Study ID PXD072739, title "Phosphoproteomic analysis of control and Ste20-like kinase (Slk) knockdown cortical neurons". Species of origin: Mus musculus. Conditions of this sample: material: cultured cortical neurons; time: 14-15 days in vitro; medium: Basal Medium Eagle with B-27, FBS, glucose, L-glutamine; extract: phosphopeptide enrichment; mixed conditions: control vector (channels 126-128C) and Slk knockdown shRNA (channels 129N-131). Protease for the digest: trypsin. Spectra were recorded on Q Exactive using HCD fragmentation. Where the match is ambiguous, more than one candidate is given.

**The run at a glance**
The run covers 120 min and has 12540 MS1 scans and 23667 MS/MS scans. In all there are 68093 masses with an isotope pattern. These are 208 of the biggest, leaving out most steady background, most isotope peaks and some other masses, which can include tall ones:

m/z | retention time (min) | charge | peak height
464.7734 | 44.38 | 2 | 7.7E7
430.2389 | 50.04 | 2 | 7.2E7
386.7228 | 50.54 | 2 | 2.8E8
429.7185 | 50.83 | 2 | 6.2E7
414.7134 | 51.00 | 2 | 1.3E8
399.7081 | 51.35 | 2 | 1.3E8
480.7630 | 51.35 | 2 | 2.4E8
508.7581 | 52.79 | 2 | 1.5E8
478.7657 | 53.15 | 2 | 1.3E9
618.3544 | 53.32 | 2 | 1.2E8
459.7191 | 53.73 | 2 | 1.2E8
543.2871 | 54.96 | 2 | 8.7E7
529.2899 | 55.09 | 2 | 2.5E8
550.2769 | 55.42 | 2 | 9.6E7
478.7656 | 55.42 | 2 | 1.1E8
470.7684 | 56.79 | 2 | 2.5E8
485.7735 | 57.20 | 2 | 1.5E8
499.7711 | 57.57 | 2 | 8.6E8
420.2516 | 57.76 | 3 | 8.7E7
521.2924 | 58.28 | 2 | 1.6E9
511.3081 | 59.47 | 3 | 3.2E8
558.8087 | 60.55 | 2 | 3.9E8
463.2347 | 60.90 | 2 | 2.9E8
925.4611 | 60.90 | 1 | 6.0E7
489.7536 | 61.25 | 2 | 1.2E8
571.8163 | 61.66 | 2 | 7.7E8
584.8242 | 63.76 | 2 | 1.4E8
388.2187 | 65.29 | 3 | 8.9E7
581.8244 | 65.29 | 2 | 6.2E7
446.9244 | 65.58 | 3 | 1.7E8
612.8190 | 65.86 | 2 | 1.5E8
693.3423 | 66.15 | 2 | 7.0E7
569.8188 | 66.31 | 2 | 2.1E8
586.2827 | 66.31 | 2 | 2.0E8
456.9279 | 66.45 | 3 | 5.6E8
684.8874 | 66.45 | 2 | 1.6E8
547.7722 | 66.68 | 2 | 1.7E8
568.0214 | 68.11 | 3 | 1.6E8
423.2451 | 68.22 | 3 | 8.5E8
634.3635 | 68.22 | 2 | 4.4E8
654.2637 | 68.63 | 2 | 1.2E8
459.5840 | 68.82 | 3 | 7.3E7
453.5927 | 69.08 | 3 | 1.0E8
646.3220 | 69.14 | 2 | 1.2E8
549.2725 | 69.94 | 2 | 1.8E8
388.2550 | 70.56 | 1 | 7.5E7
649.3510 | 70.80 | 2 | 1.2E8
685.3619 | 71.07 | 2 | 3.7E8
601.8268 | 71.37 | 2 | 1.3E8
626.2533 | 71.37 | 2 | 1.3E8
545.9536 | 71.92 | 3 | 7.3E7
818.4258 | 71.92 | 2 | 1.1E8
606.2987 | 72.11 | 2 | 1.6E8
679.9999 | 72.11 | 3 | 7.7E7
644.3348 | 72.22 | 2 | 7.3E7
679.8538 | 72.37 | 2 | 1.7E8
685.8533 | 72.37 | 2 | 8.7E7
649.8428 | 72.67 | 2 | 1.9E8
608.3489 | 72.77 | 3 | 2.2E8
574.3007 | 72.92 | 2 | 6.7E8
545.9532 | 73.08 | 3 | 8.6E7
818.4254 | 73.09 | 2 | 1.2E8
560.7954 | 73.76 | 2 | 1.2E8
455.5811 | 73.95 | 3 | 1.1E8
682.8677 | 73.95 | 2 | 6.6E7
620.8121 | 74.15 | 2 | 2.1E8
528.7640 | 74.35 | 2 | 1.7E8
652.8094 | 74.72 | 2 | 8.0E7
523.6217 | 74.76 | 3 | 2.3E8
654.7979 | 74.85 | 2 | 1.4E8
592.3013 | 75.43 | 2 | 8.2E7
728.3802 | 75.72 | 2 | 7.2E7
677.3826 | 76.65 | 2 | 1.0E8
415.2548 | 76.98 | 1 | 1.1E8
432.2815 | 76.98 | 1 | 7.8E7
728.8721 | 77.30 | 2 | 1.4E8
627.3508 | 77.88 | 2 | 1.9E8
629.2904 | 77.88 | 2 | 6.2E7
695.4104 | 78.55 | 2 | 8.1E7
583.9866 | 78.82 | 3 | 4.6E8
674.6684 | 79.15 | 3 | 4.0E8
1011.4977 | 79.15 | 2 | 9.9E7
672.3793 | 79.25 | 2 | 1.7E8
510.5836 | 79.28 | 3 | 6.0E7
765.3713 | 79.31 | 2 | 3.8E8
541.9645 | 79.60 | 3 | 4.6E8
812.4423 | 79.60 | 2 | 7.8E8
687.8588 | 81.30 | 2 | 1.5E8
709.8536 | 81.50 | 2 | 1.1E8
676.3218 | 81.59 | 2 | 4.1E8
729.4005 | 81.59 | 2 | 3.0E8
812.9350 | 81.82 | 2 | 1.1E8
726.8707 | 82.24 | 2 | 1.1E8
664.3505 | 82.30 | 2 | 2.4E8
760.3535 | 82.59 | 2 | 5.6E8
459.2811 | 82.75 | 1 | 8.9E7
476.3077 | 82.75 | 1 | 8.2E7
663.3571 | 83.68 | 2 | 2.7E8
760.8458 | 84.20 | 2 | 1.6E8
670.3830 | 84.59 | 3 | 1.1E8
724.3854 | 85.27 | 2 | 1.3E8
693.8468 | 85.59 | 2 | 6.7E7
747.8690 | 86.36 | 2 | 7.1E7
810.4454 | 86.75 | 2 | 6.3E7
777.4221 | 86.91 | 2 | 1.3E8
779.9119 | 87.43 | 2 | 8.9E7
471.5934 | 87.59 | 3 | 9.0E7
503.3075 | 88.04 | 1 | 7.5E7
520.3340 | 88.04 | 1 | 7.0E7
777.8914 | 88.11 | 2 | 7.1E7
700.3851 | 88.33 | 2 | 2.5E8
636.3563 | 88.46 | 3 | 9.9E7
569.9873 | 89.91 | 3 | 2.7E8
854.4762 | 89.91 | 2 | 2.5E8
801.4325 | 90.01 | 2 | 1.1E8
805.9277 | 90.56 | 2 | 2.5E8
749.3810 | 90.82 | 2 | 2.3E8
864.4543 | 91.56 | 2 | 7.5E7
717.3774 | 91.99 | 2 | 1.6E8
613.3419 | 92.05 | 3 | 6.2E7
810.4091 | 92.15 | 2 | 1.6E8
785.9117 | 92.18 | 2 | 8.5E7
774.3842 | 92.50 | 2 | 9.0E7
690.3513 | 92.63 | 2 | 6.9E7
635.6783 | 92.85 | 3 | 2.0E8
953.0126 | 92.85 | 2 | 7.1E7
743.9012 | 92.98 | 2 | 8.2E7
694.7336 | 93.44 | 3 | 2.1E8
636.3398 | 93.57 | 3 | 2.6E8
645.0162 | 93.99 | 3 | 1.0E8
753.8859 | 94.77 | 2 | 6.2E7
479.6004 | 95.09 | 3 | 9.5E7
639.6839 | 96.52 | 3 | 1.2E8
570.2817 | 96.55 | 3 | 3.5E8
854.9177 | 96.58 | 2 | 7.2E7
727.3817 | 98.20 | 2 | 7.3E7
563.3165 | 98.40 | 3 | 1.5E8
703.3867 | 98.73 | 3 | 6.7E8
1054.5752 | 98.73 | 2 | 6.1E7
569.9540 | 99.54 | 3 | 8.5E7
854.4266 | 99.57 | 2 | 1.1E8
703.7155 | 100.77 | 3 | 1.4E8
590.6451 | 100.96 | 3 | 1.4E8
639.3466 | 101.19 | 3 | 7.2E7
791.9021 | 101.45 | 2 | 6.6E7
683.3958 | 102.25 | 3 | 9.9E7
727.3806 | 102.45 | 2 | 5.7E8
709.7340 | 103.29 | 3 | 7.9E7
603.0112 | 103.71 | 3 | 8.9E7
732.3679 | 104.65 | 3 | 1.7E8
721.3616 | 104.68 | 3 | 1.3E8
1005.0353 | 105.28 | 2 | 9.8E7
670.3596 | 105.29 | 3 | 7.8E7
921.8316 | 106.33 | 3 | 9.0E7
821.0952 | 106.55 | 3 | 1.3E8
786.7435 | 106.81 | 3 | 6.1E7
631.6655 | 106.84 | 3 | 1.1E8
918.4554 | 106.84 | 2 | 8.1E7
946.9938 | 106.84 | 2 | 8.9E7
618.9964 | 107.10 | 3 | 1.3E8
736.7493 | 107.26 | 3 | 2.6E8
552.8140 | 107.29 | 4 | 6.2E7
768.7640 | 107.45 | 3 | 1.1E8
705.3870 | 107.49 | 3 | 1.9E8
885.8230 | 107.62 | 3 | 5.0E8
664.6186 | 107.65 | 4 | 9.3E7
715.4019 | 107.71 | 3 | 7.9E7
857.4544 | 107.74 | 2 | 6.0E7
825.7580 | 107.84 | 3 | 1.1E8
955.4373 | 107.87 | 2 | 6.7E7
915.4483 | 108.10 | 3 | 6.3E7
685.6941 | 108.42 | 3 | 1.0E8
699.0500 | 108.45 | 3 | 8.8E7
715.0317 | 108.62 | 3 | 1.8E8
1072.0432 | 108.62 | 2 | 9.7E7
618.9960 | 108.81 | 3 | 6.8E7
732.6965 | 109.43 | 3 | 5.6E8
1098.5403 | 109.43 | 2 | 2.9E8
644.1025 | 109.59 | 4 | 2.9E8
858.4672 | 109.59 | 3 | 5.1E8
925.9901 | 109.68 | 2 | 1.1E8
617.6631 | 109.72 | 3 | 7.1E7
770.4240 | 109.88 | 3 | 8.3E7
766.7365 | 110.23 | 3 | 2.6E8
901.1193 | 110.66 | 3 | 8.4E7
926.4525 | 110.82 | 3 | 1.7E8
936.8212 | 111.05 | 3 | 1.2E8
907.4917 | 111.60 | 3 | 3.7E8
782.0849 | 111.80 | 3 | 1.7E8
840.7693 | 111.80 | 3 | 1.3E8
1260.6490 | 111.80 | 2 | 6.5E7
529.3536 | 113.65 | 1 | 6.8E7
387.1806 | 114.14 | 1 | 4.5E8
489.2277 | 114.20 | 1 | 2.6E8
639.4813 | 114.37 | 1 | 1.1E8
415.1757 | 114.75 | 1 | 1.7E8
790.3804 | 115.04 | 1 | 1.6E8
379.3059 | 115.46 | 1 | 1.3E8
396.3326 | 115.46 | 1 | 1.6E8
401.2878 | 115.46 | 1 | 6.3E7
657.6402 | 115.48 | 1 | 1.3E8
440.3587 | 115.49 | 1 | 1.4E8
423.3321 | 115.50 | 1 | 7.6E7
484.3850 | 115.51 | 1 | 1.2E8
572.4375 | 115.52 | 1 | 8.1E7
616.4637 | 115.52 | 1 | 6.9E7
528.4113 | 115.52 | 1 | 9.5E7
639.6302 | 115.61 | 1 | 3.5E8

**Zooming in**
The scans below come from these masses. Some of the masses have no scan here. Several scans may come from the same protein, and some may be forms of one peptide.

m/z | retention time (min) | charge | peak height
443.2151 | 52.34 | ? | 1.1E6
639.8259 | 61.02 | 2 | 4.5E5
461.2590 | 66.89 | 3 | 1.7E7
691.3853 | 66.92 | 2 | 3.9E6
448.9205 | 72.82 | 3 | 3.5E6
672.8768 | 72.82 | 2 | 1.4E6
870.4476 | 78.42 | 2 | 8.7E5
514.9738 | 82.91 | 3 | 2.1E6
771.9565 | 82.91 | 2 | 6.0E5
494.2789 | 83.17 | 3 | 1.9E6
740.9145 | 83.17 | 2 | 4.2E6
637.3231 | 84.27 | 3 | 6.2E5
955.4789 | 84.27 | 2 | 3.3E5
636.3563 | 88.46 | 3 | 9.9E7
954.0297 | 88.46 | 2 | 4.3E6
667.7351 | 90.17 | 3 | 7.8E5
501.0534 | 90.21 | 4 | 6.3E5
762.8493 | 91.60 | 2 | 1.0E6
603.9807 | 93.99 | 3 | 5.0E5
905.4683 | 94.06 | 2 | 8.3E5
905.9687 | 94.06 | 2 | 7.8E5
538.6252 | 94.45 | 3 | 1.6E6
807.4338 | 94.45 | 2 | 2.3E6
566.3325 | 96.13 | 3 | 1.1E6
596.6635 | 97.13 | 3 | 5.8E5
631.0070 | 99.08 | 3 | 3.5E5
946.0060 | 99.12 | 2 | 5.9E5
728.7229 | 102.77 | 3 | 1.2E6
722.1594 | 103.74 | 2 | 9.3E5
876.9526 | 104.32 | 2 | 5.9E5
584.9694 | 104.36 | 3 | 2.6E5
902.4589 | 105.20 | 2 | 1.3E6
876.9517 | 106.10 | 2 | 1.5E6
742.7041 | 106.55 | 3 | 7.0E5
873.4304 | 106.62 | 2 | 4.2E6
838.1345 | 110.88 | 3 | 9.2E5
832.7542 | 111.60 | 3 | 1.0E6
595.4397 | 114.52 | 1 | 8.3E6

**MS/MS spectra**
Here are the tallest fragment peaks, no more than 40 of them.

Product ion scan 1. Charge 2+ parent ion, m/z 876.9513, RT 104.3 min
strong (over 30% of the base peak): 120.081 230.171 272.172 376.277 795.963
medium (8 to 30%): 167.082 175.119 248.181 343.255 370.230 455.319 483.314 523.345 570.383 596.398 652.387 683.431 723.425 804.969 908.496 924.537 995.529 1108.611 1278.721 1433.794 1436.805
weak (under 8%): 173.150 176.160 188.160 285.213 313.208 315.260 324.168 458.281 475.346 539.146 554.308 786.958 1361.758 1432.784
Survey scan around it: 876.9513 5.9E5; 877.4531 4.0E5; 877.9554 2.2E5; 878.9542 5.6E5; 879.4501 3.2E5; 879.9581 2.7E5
Labelled peaks:
175.119  y1
272.172  y2
554.308  y6-H3PO4
908.496  y10-H3PO4
995.529  y11-H3PO4
1108.611  y12-H3PO4
1278.721  y14-H3PO4
370.230  b2-CH4SO
483.314  b3-CH4SO
596.398  b4-CH4SO
683.431  b5-CH4SO
924.537  b8-CH4SO
230.171  tag ion
Leading candidate: (+229.16)-M(+15.99)GLLSPSGIGGVS(+79.97)PR - high

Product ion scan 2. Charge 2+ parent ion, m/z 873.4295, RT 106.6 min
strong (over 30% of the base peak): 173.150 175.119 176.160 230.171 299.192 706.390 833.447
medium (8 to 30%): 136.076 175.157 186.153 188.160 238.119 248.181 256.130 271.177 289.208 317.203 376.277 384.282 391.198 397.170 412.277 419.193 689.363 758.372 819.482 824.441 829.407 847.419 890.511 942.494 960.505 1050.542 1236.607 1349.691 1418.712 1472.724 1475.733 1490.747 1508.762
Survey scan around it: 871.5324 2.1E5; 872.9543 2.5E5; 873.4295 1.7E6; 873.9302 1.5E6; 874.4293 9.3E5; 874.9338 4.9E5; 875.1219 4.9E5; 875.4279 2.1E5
Labelled peaks:
175.119  y1
706.390  y6
819.482  y7
890.511  y8
1050.542  y9
1236.607  y11
1349.691  y12
397.170  b1
271.177  y2-NH3
689.363  y6-NH3
412.277  b2-H3PO4
758.372  b5-H3PO4
829.407  b6-H3PO4
942.494  b7-H3PO4
824.441  precursor-H3PO4^2+
238.119  int(PSA-H2O)
256.130  int(PSA)
419.193  int(PSAY)
136.076  imm Y
230.171  tag ion
Leading candidate: (+229.16)-S(+79.97)IGEC(+57.02)ALPSAYIR - very high

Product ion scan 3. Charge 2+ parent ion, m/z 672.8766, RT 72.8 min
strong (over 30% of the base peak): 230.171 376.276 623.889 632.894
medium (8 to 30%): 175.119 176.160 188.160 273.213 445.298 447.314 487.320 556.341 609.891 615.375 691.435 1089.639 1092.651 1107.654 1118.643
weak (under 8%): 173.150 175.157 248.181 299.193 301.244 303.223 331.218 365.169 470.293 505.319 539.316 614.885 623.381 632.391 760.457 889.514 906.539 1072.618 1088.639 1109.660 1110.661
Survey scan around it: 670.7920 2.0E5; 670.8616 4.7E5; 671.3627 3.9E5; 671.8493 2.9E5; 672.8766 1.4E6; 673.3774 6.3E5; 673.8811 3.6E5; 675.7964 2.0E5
Labelled peaks:
376.276  y1
447.314  y2
691.435  y4
331.218  b1
487.320  b2
760.457  y5-H3PO4
470.293  b2-NH3
556.341  b3-H3PO4
303.223  a1
623.889  precursor-H3PO4^2+
230.171  tag ion
Leading candidate: (+229.16)-TRS(+79.97)PFAK(+229.16) - very high

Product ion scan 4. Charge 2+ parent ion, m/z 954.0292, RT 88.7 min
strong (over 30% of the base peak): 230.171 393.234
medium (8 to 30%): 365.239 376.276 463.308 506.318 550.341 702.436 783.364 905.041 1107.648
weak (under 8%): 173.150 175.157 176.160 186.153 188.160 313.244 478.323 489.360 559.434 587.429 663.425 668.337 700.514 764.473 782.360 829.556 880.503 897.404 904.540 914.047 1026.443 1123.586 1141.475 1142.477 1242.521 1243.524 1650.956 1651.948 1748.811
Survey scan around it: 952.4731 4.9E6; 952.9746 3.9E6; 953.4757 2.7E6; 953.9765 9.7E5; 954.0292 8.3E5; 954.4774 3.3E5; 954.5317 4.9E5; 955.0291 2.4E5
Labelled peaks:
376.276  y1
489.360  y2
587.429  b1
700.514  b2
829.556  b3
1107.648  b5
702.436  y5-H3PO4
559.434  a1
905.041  precursor-H3PO4^2+
230.171  tag ion
Leading candidate: (+229.16)-K(+229.16)LEYDS(+79.97)GSLK(+229.16) - moderate; alternatively (+229.16)-K(+229.16)LEYDSGS(+79.97)LK(+229.16) - very low
The peaks do not settle the modification site.

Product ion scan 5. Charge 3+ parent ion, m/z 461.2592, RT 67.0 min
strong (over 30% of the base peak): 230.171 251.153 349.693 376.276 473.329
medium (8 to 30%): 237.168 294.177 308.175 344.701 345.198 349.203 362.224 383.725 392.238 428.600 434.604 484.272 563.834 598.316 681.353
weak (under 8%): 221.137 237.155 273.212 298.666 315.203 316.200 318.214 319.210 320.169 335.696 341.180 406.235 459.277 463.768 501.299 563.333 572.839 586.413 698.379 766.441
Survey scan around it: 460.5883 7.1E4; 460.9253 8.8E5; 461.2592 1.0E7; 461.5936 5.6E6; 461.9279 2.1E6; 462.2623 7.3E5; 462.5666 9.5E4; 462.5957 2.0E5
Labelled peaks:
376.276  y1
473.329  y2
237.168  y2^2+
586.413  y3
345.198  b1
501.299  b2
251.153  b2^2+
308.175  b3^2+
484.272  b2-NH3
598.316  b3-NH3
698.379  b4-H3PO4
349.693  b4-H3PO4^2+
406.235  b5-H3PO4^2+
428.600  precursor-H3PO4^3+
230.171  tag ion
Leading candidate: (+229.16)-DRNT(+79.97)LPK(+229.16) - very high

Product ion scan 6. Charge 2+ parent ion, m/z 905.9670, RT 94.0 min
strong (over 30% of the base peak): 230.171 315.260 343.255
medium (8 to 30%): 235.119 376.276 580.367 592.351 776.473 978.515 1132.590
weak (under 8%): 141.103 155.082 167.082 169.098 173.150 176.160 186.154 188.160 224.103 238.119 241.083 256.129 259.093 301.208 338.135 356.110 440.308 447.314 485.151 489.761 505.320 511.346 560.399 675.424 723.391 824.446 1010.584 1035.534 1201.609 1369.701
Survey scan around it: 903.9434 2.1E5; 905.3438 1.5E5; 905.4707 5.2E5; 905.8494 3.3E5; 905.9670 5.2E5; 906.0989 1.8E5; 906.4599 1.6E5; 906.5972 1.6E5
Labelled peaks:
376.276  y1
505.320  y2
592.351  y3
723.391  y4
824.446  y5
978.515  y7
489.761  y7^2+
1035.534  y8
1132.590  y9
343.255  b1
440.308  b2
511.346  b3
1201.609  y10-H3PO4
1369.701  y12-H3PO4
580.367  b4-H3PO4
315.260  a1
141.103  int(PA-CO)
155.082  int(PG)
169.098  int(PA)
238.119  int(PGT-H2O)
256.129  int(PGT)
230.171  tag ion
Leading candidate: (+229.16)-LPAS(+79.97)PGPGTMSEK(+229.16) isolated at M+1 - very high

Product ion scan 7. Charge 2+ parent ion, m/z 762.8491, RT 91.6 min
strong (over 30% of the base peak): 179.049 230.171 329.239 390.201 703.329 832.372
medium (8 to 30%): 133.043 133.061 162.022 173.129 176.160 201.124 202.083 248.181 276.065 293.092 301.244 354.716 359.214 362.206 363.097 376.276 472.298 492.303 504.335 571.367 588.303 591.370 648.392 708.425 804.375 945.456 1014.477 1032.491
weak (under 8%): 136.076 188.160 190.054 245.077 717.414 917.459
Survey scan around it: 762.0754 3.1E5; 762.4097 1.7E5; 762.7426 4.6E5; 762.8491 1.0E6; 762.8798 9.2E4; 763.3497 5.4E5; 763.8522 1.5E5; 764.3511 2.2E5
Labelled peaks:
179.049  y1
293.092  y2
390.201  b1
588.303  b3
703.329  b4
832.372  b5
945.456  b6
1032.491  b7
276.065  y2-NH3
363.097  y3-NH3
1014.477  b7-H2O
362.206  a1
804.375  a5
917.459  a6
173.129  int(LS-CO)
201.124  int(LS)
202.083  int(SN)
245.077  int(DE)
133.043  imm C(cam)
230.171  tag ion
Leading candidate: (+229.16)-C(+57.02)PTDELSLSNC(+57.02) - very high

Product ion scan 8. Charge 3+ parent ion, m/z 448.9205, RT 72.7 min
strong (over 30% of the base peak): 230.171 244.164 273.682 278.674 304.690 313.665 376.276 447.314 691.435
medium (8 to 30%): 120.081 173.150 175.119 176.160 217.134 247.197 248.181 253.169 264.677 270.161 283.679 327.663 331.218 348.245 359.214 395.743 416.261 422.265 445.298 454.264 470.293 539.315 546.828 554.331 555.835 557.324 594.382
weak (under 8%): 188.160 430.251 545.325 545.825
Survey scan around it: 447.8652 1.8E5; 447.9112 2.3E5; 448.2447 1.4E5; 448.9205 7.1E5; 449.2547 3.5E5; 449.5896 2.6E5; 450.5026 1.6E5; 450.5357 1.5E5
Same neutral mass as scan 3, in a different charge state and at about the same time. Recurring here: scan 3's b1, y1, y2 and y4.
Labelled peaks:
376.276  y1
447.314  y2
594.382  y3
691.435  y4
331.218  b1
244.164  b2^2+
327.663  b3^2+
470.293  b2-NH3
278.674  b3-H3PO4^2+
416.261  precursor-H3PO4^3+
120.081  imm F
230.171  tag ion
Leading candidate: (+229.16)-TRS(+79.97)PFAK(+229.16) - very high

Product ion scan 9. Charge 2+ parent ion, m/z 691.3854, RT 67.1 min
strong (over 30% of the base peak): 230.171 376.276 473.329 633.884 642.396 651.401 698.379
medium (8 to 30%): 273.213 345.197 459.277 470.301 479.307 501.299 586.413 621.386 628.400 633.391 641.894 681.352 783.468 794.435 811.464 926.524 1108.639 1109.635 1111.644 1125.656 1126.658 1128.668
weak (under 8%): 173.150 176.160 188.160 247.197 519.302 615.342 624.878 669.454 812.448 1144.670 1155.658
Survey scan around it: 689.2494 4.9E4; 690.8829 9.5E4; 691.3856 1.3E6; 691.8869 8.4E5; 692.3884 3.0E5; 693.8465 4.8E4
The same neutral mass as scan 5, in a different charge state and at about the same time. Recurring here: scan 5's b1, b2, y1, y2 and y3.
Labelled peaks:
376.276  y1
473.329  y2
586.413  y3
345.197  b1
501.299  b2
615.342  b3
669.454  y4-H3PO4
470.301  y6-H3PO4^2+
698.379  b4-H3PO4
811.464  b5-H3PO4
642.396  precursor-H3PO4^2+
230.171  tag ion
Leading candidate: (+229.16)-DRNT(+79.97)LPK(+229.16) - very high

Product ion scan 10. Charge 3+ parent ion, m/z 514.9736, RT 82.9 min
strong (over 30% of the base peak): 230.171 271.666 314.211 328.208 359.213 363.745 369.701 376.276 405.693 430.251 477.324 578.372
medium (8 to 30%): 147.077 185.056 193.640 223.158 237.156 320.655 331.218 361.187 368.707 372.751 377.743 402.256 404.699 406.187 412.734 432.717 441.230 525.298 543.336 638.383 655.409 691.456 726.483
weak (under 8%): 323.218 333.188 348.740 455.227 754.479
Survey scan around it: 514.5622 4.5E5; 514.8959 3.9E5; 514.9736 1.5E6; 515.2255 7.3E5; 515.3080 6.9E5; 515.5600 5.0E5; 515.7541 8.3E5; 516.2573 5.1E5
Labelled peaks:
376.276  y1
477.324  y2
578.372  y3
691.456  y4
193.640  b1^2+
237.156  b2^2+
320.655  b3^2+
271.666  b3-H3PO4^2+
655.409  b4-H3PO4
328.208  b4-H3PO4^2+
754.479  b5-H3PO4
377.743  b5-H3PO4^2+
230.171  tag ion
Leading candidate: (+229.16)-RSS(+79.97)LVITTK(+229.16) - high; alternatively (+229.16)-RS(+79.97)SLVITTK(+229.16) - very low
The peaks do not settle the modification site.

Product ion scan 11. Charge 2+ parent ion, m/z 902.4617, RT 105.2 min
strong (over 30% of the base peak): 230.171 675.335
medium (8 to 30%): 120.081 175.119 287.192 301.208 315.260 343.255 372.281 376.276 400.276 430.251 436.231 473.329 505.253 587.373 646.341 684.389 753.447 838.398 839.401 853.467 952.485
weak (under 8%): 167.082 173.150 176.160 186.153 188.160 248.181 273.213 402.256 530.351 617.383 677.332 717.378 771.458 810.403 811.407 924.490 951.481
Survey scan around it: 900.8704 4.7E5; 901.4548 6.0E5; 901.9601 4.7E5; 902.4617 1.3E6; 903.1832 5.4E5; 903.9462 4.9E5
Labelled peaks:
376.276  y1
473.329  y2
530.351  y3
617.383  y4
301.208  b1
430.251  b2
646.341  b4-H3PO4
273.213  a1
402.256  a2
853.467  precursor-H3PO4^2+
120.081  imm F
230.171  tag ion
Leading candidate: (+229.16)-AEFS(+79.97)PAQFSGPK(+229.16) - very high

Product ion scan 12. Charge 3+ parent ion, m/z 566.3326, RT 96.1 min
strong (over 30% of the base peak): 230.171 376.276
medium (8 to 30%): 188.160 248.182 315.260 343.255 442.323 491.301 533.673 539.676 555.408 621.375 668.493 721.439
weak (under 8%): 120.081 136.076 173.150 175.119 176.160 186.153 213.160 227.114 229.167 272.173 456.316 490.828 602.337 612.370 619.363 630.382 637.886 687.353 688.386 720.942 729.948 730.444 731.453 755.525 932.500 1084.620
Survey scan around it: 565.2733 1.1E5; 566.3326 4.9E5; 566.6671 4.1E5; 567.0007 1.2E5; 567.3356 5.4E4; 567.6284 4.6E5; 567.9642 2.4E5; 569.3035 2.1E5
Labelled peaks:
376.276  y1
491.301  y2
619.363  y3
343.255  b1
442.323  b2
555.408  b3
668.493  b4
755.525  b5
456.316  b6^2+
602.337  y3-NH3
688.386  y4-H3PO4
490.828  b7-H3PO4^2+
612.370  b9-H3PO4^2+
315.260  a1
533.673  precursor-H3PO4^3+
213.160  int(VL)
230.171  tag ion
Leading candidate: (+229.16)-IVLISRS(+79.97)QDK(+229.16) - very high

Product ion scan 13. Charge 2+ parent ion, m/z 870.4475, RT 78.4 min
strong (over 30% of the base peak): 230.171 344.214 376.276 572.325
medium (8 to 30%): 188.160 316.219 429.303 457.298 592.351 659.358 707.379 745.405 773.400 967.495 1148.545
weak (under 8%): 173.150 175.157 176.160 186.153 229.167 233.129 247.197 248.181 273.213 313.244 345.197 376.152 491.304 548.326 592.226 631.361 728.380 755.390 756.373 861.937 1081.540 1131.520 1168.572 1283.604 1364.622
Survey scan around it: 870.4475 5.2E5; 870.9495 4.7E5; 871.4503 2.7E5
Labelled peaks:
376.276  y1
491.304  y2
592.351  y3
707.379  y4
967.495  y6
1081.540  y7
1168.572  y8
1283.604  y9
344.214  b1
457.298  b2
572.325  b3
659.358  b4
773.400  b5
1148.545  b8
1364.622  b10
755.390  b5-H2O
756.373  b5-NH3
1131.520  b8-NH3
316.219  a1
429.303  a2
631.361  a4
745.405  a5
861.937  precursor-NH3^2+
376.152  int(PYD)
592.226  int(PYDTD)
230.171  tag ion
Leading candidate: (+229.16)-NIDSNPYDTDK(+229.16) - very high

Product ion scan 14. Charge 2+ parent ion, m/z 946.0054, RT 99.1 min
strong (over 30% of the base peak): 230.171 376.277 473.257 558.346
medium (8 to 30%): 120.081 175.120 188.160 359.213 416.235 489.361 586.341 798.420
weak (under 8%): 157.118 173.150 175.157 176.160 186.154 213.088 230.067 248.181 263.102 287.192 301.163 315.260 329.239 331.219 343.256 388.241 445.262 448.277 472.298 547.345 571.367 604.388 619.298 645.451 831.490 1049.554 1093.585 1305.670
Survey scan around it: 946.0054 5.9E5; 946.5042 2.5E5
Labelled peaks:
376.277  y1
489.361  y2
831.490  y5
1093.585  y7
1305.670  y9
287.192  b1
416.235  b2
473.257  b3
586.341  b4
798.420  b6
388.241  a2
445.262  a3
558.346  a4
120.081  imm F
230.171  tag ion
Leading candidate: (+229.16)-GEGLPN(+0.98)FDNNNIK(+229.16) - high

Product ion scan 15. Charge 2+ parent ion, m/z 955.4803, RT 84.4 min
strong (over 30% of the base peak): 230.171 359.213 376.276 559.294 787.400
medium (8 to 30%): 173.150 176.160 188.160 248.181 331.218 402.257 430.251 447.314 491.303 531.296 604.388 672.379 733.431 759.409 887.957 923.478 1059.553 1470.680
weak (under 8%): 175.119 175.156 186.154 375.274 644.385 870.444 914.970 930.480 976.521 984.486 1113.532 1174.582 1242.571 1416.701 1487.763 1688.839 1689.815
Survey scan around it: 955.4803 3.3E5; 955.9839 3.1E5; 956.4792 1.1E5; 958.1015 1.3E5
Labelled peaks:
376.276  y1
491.303  y2
604.388  y3
733.431  y4
976.521  y6
359.213  b1
430.251  b2
559.294  b3
672.379  b4
787.400  b5
1059.553  y7-CH4SO
1174.582  y8-CH4SO
1416.701  y10-CH4SO
870.444  b6-CH4SO
984.486  b7-CH4SO
1113.532  b8-CH4SO
1242.571  b9-CH4SO
1470.680  b11-CH4SO
331.218  a1
402.257  a2
531.296  a3
644.385  a4
759.409  a5
923.478  precursor-CH4SO^2+
230.171  tag ion
Leading candidate: (+229.16)-EAELDM(+15.99)NEELDK(+229.16) - very high

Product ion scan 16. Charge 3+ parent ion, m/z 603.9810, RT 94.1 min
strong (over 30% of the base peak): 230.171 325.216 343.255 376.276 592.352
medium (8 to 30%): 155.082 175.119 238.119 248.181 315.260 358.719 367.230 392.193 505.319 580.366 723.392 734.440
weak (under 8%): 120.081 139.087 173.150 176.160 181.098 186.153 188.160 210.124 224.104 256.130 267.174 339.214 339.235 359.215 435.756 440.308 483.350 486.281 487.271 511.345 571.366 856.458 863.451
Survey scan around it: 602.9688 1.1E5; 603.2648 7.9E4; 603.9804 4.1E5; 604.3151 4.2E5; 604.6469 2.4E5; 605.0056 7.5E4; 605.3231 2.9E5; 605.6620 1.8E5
Labelled peaks:
376.276  y1
505.319  y2
592.352  y3
723.392  y4
343.255  b1
440.308  b2
511.345  b3
863.451  y6-H2O
580.366  b4-H3PO4
734.440  b6-H3PO4
315.260  a1
483.350  a3
155.082  int(PG)
238.119  int(PGT-H2O)
256.130  int(PGT)
230.171  tag ion
Leading candidate: (+229.16)-LPAS(+79.97)PGPGTMSEK(+229.16) - very high

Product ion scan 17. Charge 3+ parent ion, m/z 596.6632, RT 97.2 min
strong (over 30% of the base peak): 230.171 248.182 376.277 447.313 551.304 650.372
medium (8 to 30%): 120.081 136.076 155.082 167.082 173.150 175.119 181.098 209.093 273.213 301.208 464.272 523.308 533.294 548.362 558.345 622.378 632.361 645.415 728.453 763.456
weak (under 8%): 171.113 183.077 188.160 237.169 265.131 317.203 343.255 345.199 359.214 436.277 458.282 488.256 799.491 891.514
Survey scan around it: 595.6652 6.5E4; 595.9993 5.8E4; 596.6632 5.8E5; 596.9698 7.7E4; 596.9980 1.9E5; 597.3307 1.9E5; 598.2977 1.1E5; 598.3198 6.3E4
Labelled peaks:
376.277  y1
447.313  y2
548.362  y3
645.415  y4
301.208  b1
464.272  b2
551.304  b3
650.372  b4
763.456  b5
891.514  b6
728.453  y5-H3PO4
799.491  y6-H3PO4
533.294  b3-H2O
632.361  b4-H2O
273.213  a1
436.277  a2
523.308  a3
622.378  a4
136.076  imm Y
230.171  tag ion
Leading candidate: (+229.16)-AYSVLQAT(+79.97)PTAK(+229.16) - very high

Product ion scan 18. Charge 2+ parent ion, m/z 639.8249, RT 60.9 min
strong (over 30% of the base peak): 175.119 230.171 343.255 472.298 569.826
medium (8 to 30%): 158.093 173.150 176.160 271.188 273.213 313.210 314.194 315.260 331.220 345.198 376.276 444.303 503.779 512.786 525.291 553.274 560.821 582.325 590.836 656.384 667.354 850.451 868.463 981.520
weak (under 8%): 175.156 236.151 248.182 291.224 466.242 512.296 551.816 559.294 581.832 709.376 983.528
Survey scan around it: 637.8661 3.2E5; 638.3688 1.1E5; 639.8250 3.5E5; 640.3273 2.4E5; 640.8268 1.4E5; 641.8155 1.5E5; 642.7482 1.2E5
Labelled peaks: nothing assigned
Leading candidate: unidentified

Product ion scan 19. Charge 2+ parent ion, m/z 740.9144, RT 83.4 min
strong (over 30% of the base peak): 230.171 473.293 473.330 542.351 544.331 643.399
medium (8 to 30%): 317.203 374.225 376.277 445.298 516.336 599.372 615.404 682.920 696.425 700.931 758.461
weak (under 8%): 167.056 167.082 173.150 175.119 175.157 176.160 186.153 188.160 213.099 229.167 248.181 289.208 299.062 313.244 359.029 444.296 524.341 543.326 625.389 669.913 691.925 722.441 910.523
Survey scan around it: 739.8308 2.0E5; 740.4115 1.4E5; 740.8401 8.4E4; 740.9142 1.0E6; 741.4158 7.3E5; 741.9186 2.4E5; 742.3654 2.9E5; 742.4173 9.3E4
Labelled peaks:
376.277  y1
473.330  y2
317.203  b1
374.225  b2
473.293  b3
544.331  b4
643.399  b5
542.351  y3-H3PO4
625.389  b5-H2O
722.441  b6-H2O
910.523  b8-H3PO4
289.208  a1
445.298  a3
516.336  a4
615.404  a5
691.925  precursor-H3PO4^2+
230.171  tag ion
Leading candidate: (+229.16)-SGVAVPTS(+79.97)PK(+229.16) - high

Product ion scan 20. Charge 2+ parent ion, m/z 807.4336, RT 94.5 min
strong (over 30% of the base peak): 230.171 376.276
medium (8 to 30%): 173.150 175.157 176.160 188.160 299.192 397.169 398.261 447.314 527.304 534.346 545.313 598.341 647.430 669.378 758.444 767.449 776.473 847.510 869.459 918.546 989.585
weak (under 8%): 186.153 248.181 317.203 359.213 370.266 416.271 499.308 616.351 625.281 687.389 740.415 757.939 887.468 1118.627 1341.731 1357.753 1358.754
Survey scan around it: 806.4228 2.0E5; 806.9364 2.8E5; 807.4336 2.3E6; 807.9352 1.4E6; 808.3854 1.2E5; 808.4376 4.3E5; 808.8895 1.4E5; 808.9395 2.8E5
Labelled peaks:
376.276  y1
447.314  y2
534.346  y3
647.430  y4
776.473  y5
847.510  y6
918.546  y7
989.585  y8
1118.627  y9
397.169  b1
625.281  b3
398.261  b2-H3PO4
527.304  b3-H3PO4
598.341  b4-H3PO4
669.378  b5-H3PO4
740.415  b6-H3PO4
869.459  b7-H3PO4
758.444  precursor-H3PO4^2+
230.171  tag ion
Leading candidate: (+229.16)-S(+79.97)VEAAAELSAK(+229.16) - very high

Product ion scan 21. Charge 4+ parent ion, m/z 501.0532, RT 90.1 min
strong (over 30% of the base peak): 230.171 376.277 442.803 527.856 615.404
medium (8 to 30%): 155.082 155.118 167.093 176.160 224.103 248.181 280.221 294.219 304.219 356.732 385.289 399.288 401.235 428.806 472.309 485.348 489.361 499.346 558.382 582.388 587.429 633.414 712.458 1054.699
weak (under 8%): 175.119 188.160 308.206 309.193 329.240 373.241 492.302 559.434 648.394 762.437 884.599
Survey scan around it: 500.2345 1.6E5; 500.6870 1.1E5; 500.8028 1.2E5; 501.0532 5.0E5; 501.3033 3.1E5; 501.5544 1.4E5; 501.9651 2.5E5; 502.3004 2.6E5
Labelled peaks:
376.277  y1
489.361  y2
587.429  b1
294.219  b1^2+
399.288  b3^2+
884.599  b4
442.803  b4^2+
499.346  b5^2+
1054.699  b6
527.856  b6^2+
558.382  y3-H3PO4
615.404  y4-H3PO4
308.206  y4-H3PO4^2+
712.458  y5-H3PO4
356.732  y5-H3PO4^2+
559.434  a1
155.082  int(PG)
230.171  tag ion
Leading candidate: (+229.16)-K(+229.16)PISLGHPGS(+79.97)LK(+229.16) - very high

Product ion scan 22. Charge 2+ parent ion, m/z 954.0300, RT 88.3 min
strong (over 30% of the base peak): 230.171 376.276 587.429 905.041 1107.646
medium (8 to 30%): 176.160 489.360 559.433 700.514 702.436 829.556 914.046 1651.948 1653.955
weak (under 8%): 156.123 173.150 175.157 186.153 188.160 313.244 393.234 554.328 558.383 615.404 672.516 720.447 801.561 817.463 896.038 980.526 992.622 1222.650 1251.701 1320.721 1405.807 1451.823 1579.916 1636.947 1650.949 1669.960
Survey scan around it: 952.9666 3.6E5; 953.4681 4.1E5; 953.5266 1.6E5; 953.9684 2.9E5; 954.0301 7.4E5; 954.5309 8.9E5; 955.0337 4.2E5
Labelled peaks:
376.276  y1
489.360  y2
587.429  b1
700.514  b2
829.556  b3
992.622  b4
1107.646  b5
554.328  b5^2+
1251.701  b7
558.383  y3-H3PO4
615.404  y4-H3PO4
702.436  y5-H3PO4
817.463  y6-H3PO4
980.526  y7-H3PO4
1222.650  y9-H3PO4
1320.721  b8-H3PO4
559.433  a1
672.516  a2
801.561  a3
905.041  precursor-H3PO4^2+
230.171  tag ion
Leading candidate: (+229.16)-K(+229.16)LEYDSGS(+79.97)LK(+229.16) - very high

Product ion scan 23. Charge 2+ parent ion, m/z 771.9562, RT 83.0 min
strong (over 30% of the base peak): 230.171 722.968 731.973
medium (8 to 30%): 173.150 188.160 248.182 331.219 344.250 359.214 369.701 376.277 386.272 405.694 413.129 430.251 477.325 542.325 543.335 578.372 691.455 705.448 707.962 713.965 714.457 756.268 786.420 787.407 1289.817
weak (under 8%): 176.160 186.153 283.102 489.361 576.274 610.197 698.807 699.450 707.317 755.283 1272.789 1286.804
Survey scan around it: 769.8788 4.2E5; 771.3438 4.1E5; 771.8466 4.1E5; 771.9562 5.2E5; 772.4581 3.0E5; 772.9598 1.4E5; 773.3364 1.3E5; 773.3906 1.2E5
The same neutral mass as scan 10, at another charge and at about the same time. Shared peaks include that scan's y1, y2, y3 and y4.
Labelled peaks:
376.277  y1
477.325  y2
578.372  y3
691.455  y4
386.272  b1
542.325  b3-H3PO4
722.968  precursor-H3PO4^2+
230.171  tag ion
Leading candidate: (+229.16)-RSS(+79.97)LVITTK(+229.16) - low; alternatively (+229.16)-RS(+79.97)SLVITTK(+229.16) - low
The peaks do not settle the modification site.

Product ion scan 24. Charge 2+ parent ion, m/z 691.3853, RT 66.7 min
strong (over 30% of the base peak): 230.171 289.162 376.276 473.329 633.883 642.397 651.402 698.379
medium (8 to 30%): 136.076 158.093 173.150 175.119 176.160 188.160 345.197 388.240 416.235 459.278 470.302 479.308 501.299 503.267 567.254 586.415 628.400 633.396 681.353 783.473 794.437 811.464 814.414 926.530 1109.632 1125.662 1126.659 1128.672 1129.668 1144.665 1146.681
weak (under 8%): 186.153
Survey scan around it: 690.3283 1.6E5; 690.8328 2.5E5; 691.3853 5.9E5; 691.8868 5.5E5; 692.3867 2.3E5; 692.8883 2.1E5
The same precursor as scan 9 and at about the same time. Shared peaks include scan 9's b1, b2, y1, y2 and y3.
Labelled peaks:
376.276  y1
473.329  y2
586.415  y3
345.197  b1
501.299  b2
470.302  y6-H3PO4^2+
698.379  b4-H3PO4
811.464  b5-H3PO4
642.397  precursor-H3PO4^2+
230.171  tag ion
Leading candidate: (+229.16)-DRNT(+79.97)LPK(+229.16) - very high

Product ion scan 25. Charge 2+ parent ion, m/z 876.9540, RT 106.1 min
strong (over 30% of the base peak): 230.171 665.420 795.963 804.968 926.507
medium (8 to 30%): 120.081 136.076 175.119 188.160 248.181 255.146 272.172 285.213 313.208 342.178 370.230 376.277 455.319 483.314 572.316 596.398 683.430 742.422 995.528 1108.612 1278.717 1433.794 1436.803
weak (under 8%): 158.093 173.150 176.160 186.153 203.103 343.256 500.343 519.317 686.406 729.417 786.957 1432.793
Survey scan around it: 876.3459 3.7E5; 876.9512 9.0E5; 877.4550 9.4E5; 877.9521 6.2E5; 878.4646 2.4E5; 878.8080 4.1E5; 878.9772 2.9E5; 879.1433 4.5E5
Labelled peaks:
175.119  y1
272.172  y2
572.316  y6
742.422  y8
926.507  y10
158.093  y1-NH3
255.146  y2-NH3
342.178  y3-NH3
995.528  y11-H3PO4
1108.612  y12-H3PO4
1278.717  y14-H3PO4
370.230  b2-CH4SO
483.314  b3-CH4SO
596.398  b4-CH4SO
729.417  b5-H3PO4
519.317  a3
230.171  tag ion
Leading candidate: (+229.16)-M(+15.99)GLLS(+79.97)PSGIGGVSPR - very high

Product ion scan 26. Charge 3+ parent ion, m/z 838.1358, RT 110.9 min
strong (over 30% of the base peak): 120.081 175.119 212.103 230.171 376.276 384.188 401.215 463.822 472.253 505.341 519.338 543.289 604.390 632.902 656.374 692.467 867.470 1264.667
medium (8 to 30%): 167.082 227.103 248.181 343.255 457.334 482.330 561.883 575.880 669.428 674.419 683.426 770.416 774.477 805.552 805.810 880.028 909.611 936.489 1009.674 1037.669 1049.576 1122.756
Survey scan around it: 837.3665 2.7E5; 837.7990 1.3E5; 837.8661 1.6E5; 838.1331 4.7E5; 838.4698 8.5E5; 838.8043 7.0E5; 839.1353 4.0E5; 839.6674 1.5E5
Labelled peaks:
175.119  y1
401.215  y3
472.253  y4
543.289  y5
656.374  y6
770.416  y7
867.470  y8
343.255  b1
909.611  b6
1037.669  b7
519.338  b7^2+
575.880  b8^2+
604.390  b9^2+
632.902  b10^2+
683.426  b11^2+
384.188  y3-NH3
936.489  y9-H3PO4
1049.576  y10-H3PO4
1264.667  y13-H3PO4
482.330  b2-NH3
692.467  b4-NH3
805.552  b5-NH3
674.419  b11-H2O^2+
774.477  b13-H3PO4^2+
880.028  b15-H3PO4^2+
1009.674  a7
212.103  int(PN)
227.103  int(PE)
230.171  tag ion
Leading candidate: (+229.16)-LRPLLSQLGGTLS(+79.97)PNLAAPER - very high

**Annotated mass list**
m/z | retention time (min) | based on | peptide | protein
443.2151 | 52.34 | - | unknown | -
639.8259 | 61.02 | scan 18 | unknown | -
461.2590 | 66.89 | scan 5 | (+229.16)-DRNT(+79.97)LPK(+229.16) | Nav1 (or a close relative)
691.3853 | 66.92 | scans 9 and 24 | (+229.16)-DRNT(+79.97)LPK(+229.16) | Nav1 (or a close relative)
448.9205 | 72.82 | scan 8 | (+229.16)-TRS(+79.97)PFAK(+229.16) | Rab11fip2
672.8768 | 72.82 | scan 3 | (+229.16)-TRS(+79.97)PFAK(+229.16) | Rab11fip2
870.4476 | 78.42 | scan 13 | (+229.16)-NIDSNPYDTDK(+229.16) | Nsf
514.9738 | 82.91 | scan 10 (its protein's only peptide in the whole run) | (+229.16)-RSS(+79.97)LVITTK(+229.16) (site uncertain) | Kcnab1 (or a close relative) (rests on one peptide)
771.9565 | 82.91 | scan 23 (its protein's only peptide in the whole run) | (+229.16)-RSS(+79.97)LVITTK(+229.16) (site uncertain) | Kcnab1 (or a close relative) (rests on one peptide)
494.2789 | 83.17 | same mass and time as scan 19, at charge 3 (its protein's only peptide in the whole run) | (+229.16)-SGVAVPTS(+79.97)PK(+229.16) | Pdcd4 (rests on one peptide)
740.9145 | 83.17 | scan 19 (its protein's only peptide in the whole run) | (+229.16)-SGVAVPTS(+79.97)PK(+229.16) | Pdcd4 (rests on one peptide)
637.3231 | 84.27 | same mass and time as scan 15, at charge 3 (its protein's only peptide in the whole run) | (+229.16)-EAELDM(+15.99)NEELDK(+229.16) | Pafah1b1 (rests on one peptide)
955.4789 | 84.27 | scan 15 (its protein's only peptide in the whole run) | (+229.16)-EAELDM(+15.99)NEELDK(+229.16) | Pafah1b1 (rests on one peptide)
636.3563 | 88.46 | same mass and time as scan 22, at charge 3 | (+229.16)-K(+229.16)LEYDSGS(+79.97)LK(+229.16) | Nav1
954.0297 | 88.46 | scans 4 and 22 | (+229.16)-K(+229.16)LEYDSGS(+79.97)LK(+229.16) | Nav1
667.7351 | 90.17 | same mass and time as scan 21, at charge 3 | (+229.16)-K(+229.16)PISLGHPGS(+79.97)LK(+229.16) | Nav1
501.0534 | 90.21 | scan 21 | (+229.16)-K(+229.16)PISLGHPGS(+79.97)LK(+229.16) | Nav1
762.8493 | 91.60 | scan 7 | (+229.16)-C(+57.02)PTDELSLSNC(+57.02) | Nsf
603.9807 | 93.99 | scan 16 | (+229.16)-LPAS(+79.97)PGPGTMSEK(+229.16) | Ptms
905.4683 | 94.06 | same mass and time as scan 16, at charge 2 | (+229.16)-LPAS(+79.97)PGPGTMSEK(+229.16) | Ptms
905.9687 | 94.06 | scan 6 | (+229.16)-LPAS(+79.97)PGPGTMSEK(+229.16) isolated at M+1 | Ptms
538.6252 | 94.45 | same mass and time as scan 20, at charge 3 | (+229.16)-S(+79.97)VEAAAELSAK(+229.16) | Ptms
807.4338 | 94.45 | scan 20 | (+229.16)-S(+79.97)VEAAAELSAK(+229.16) | Ptms
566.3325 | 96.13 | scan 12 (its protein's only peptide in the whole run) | (+229.16)-IVLISRS(+79.97)QDK(+229.16) | Hsd17b12 (rests on one peptide)
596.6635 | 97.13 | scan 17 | (+229.16)-AYSVLQAT(+79.97)PTAK(+229.16) | Samd4b
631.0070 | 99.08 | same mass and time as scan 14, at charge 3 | (+229.16)-GEGLPN(+0.98)FDNNNIK(+229.16) | Dnajb11
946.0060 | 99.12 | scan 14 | (+229.16)-GEGLPN(+0.98)FDNNNIK(+229.16) | Dnajb11
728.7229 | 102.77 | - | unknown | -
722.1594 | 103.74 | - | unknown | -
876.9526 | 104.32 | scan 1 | (+229.16)-M(+15.99)GLLSPSGIGGVS(+79.97)PR | Samd4b
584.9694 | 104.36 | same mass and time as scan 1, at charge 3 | (+229.16)-M(+15.99)GLLSPSGIGGVS(+79.97)PR | Samd4b
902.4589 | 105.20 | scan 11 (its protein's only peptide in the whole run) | (+229.16)-AEFS(+79.97)PAQFSGPK(+229.16) | Rnf10 (rests on one peptide)
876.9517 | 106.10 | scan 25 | (+229.16)-M(+15.99)GLLS(+79.97)PSGIGGVSPR | Samd4b
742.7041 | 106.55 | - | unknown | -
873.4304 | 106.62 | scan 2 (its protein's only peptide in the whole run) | (+229.16)-S(+79.97)IGEC(+57.02)ALPSAYIR | Ralgapa1 (rests on one peptide)
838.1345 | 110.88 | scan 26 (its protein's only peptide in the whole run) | (+229.16)-LRPLLSQLGGTLS(+79.97)PNLAAPER | Arhgef1 (rests on one peptide)
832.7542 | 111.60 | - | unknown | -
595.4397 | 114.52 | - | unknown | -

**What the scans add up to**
- Scans 1, 17 and 25: 2 peptides of Protein Smaug homolog 2 (Samd4b, Q80XS6). These scans cover residues 393-404 and 581-595 of its 687 residues.
- Scans 4, 5, 9, 21, 22 and 24: 3 peptides of Neuron navigator 1 (Nav1, Q8CH77). These scans cover residues 486-495, 522-533 and 937-943 of its 1875 residues. 1 of the peptides could also come from a close relative.
- Scans 6, 16 and 20: 2 peptides of Ptms protein (Ptms, Q66JR8). These scans cover residues 101-124 of its 211 residues.
- Scans 7 and 13: 2 peptides of Vesicle-fusing ATPase (Nsf, P46460). These scans cover residues 11-21 and 106-116 of its 744 residues.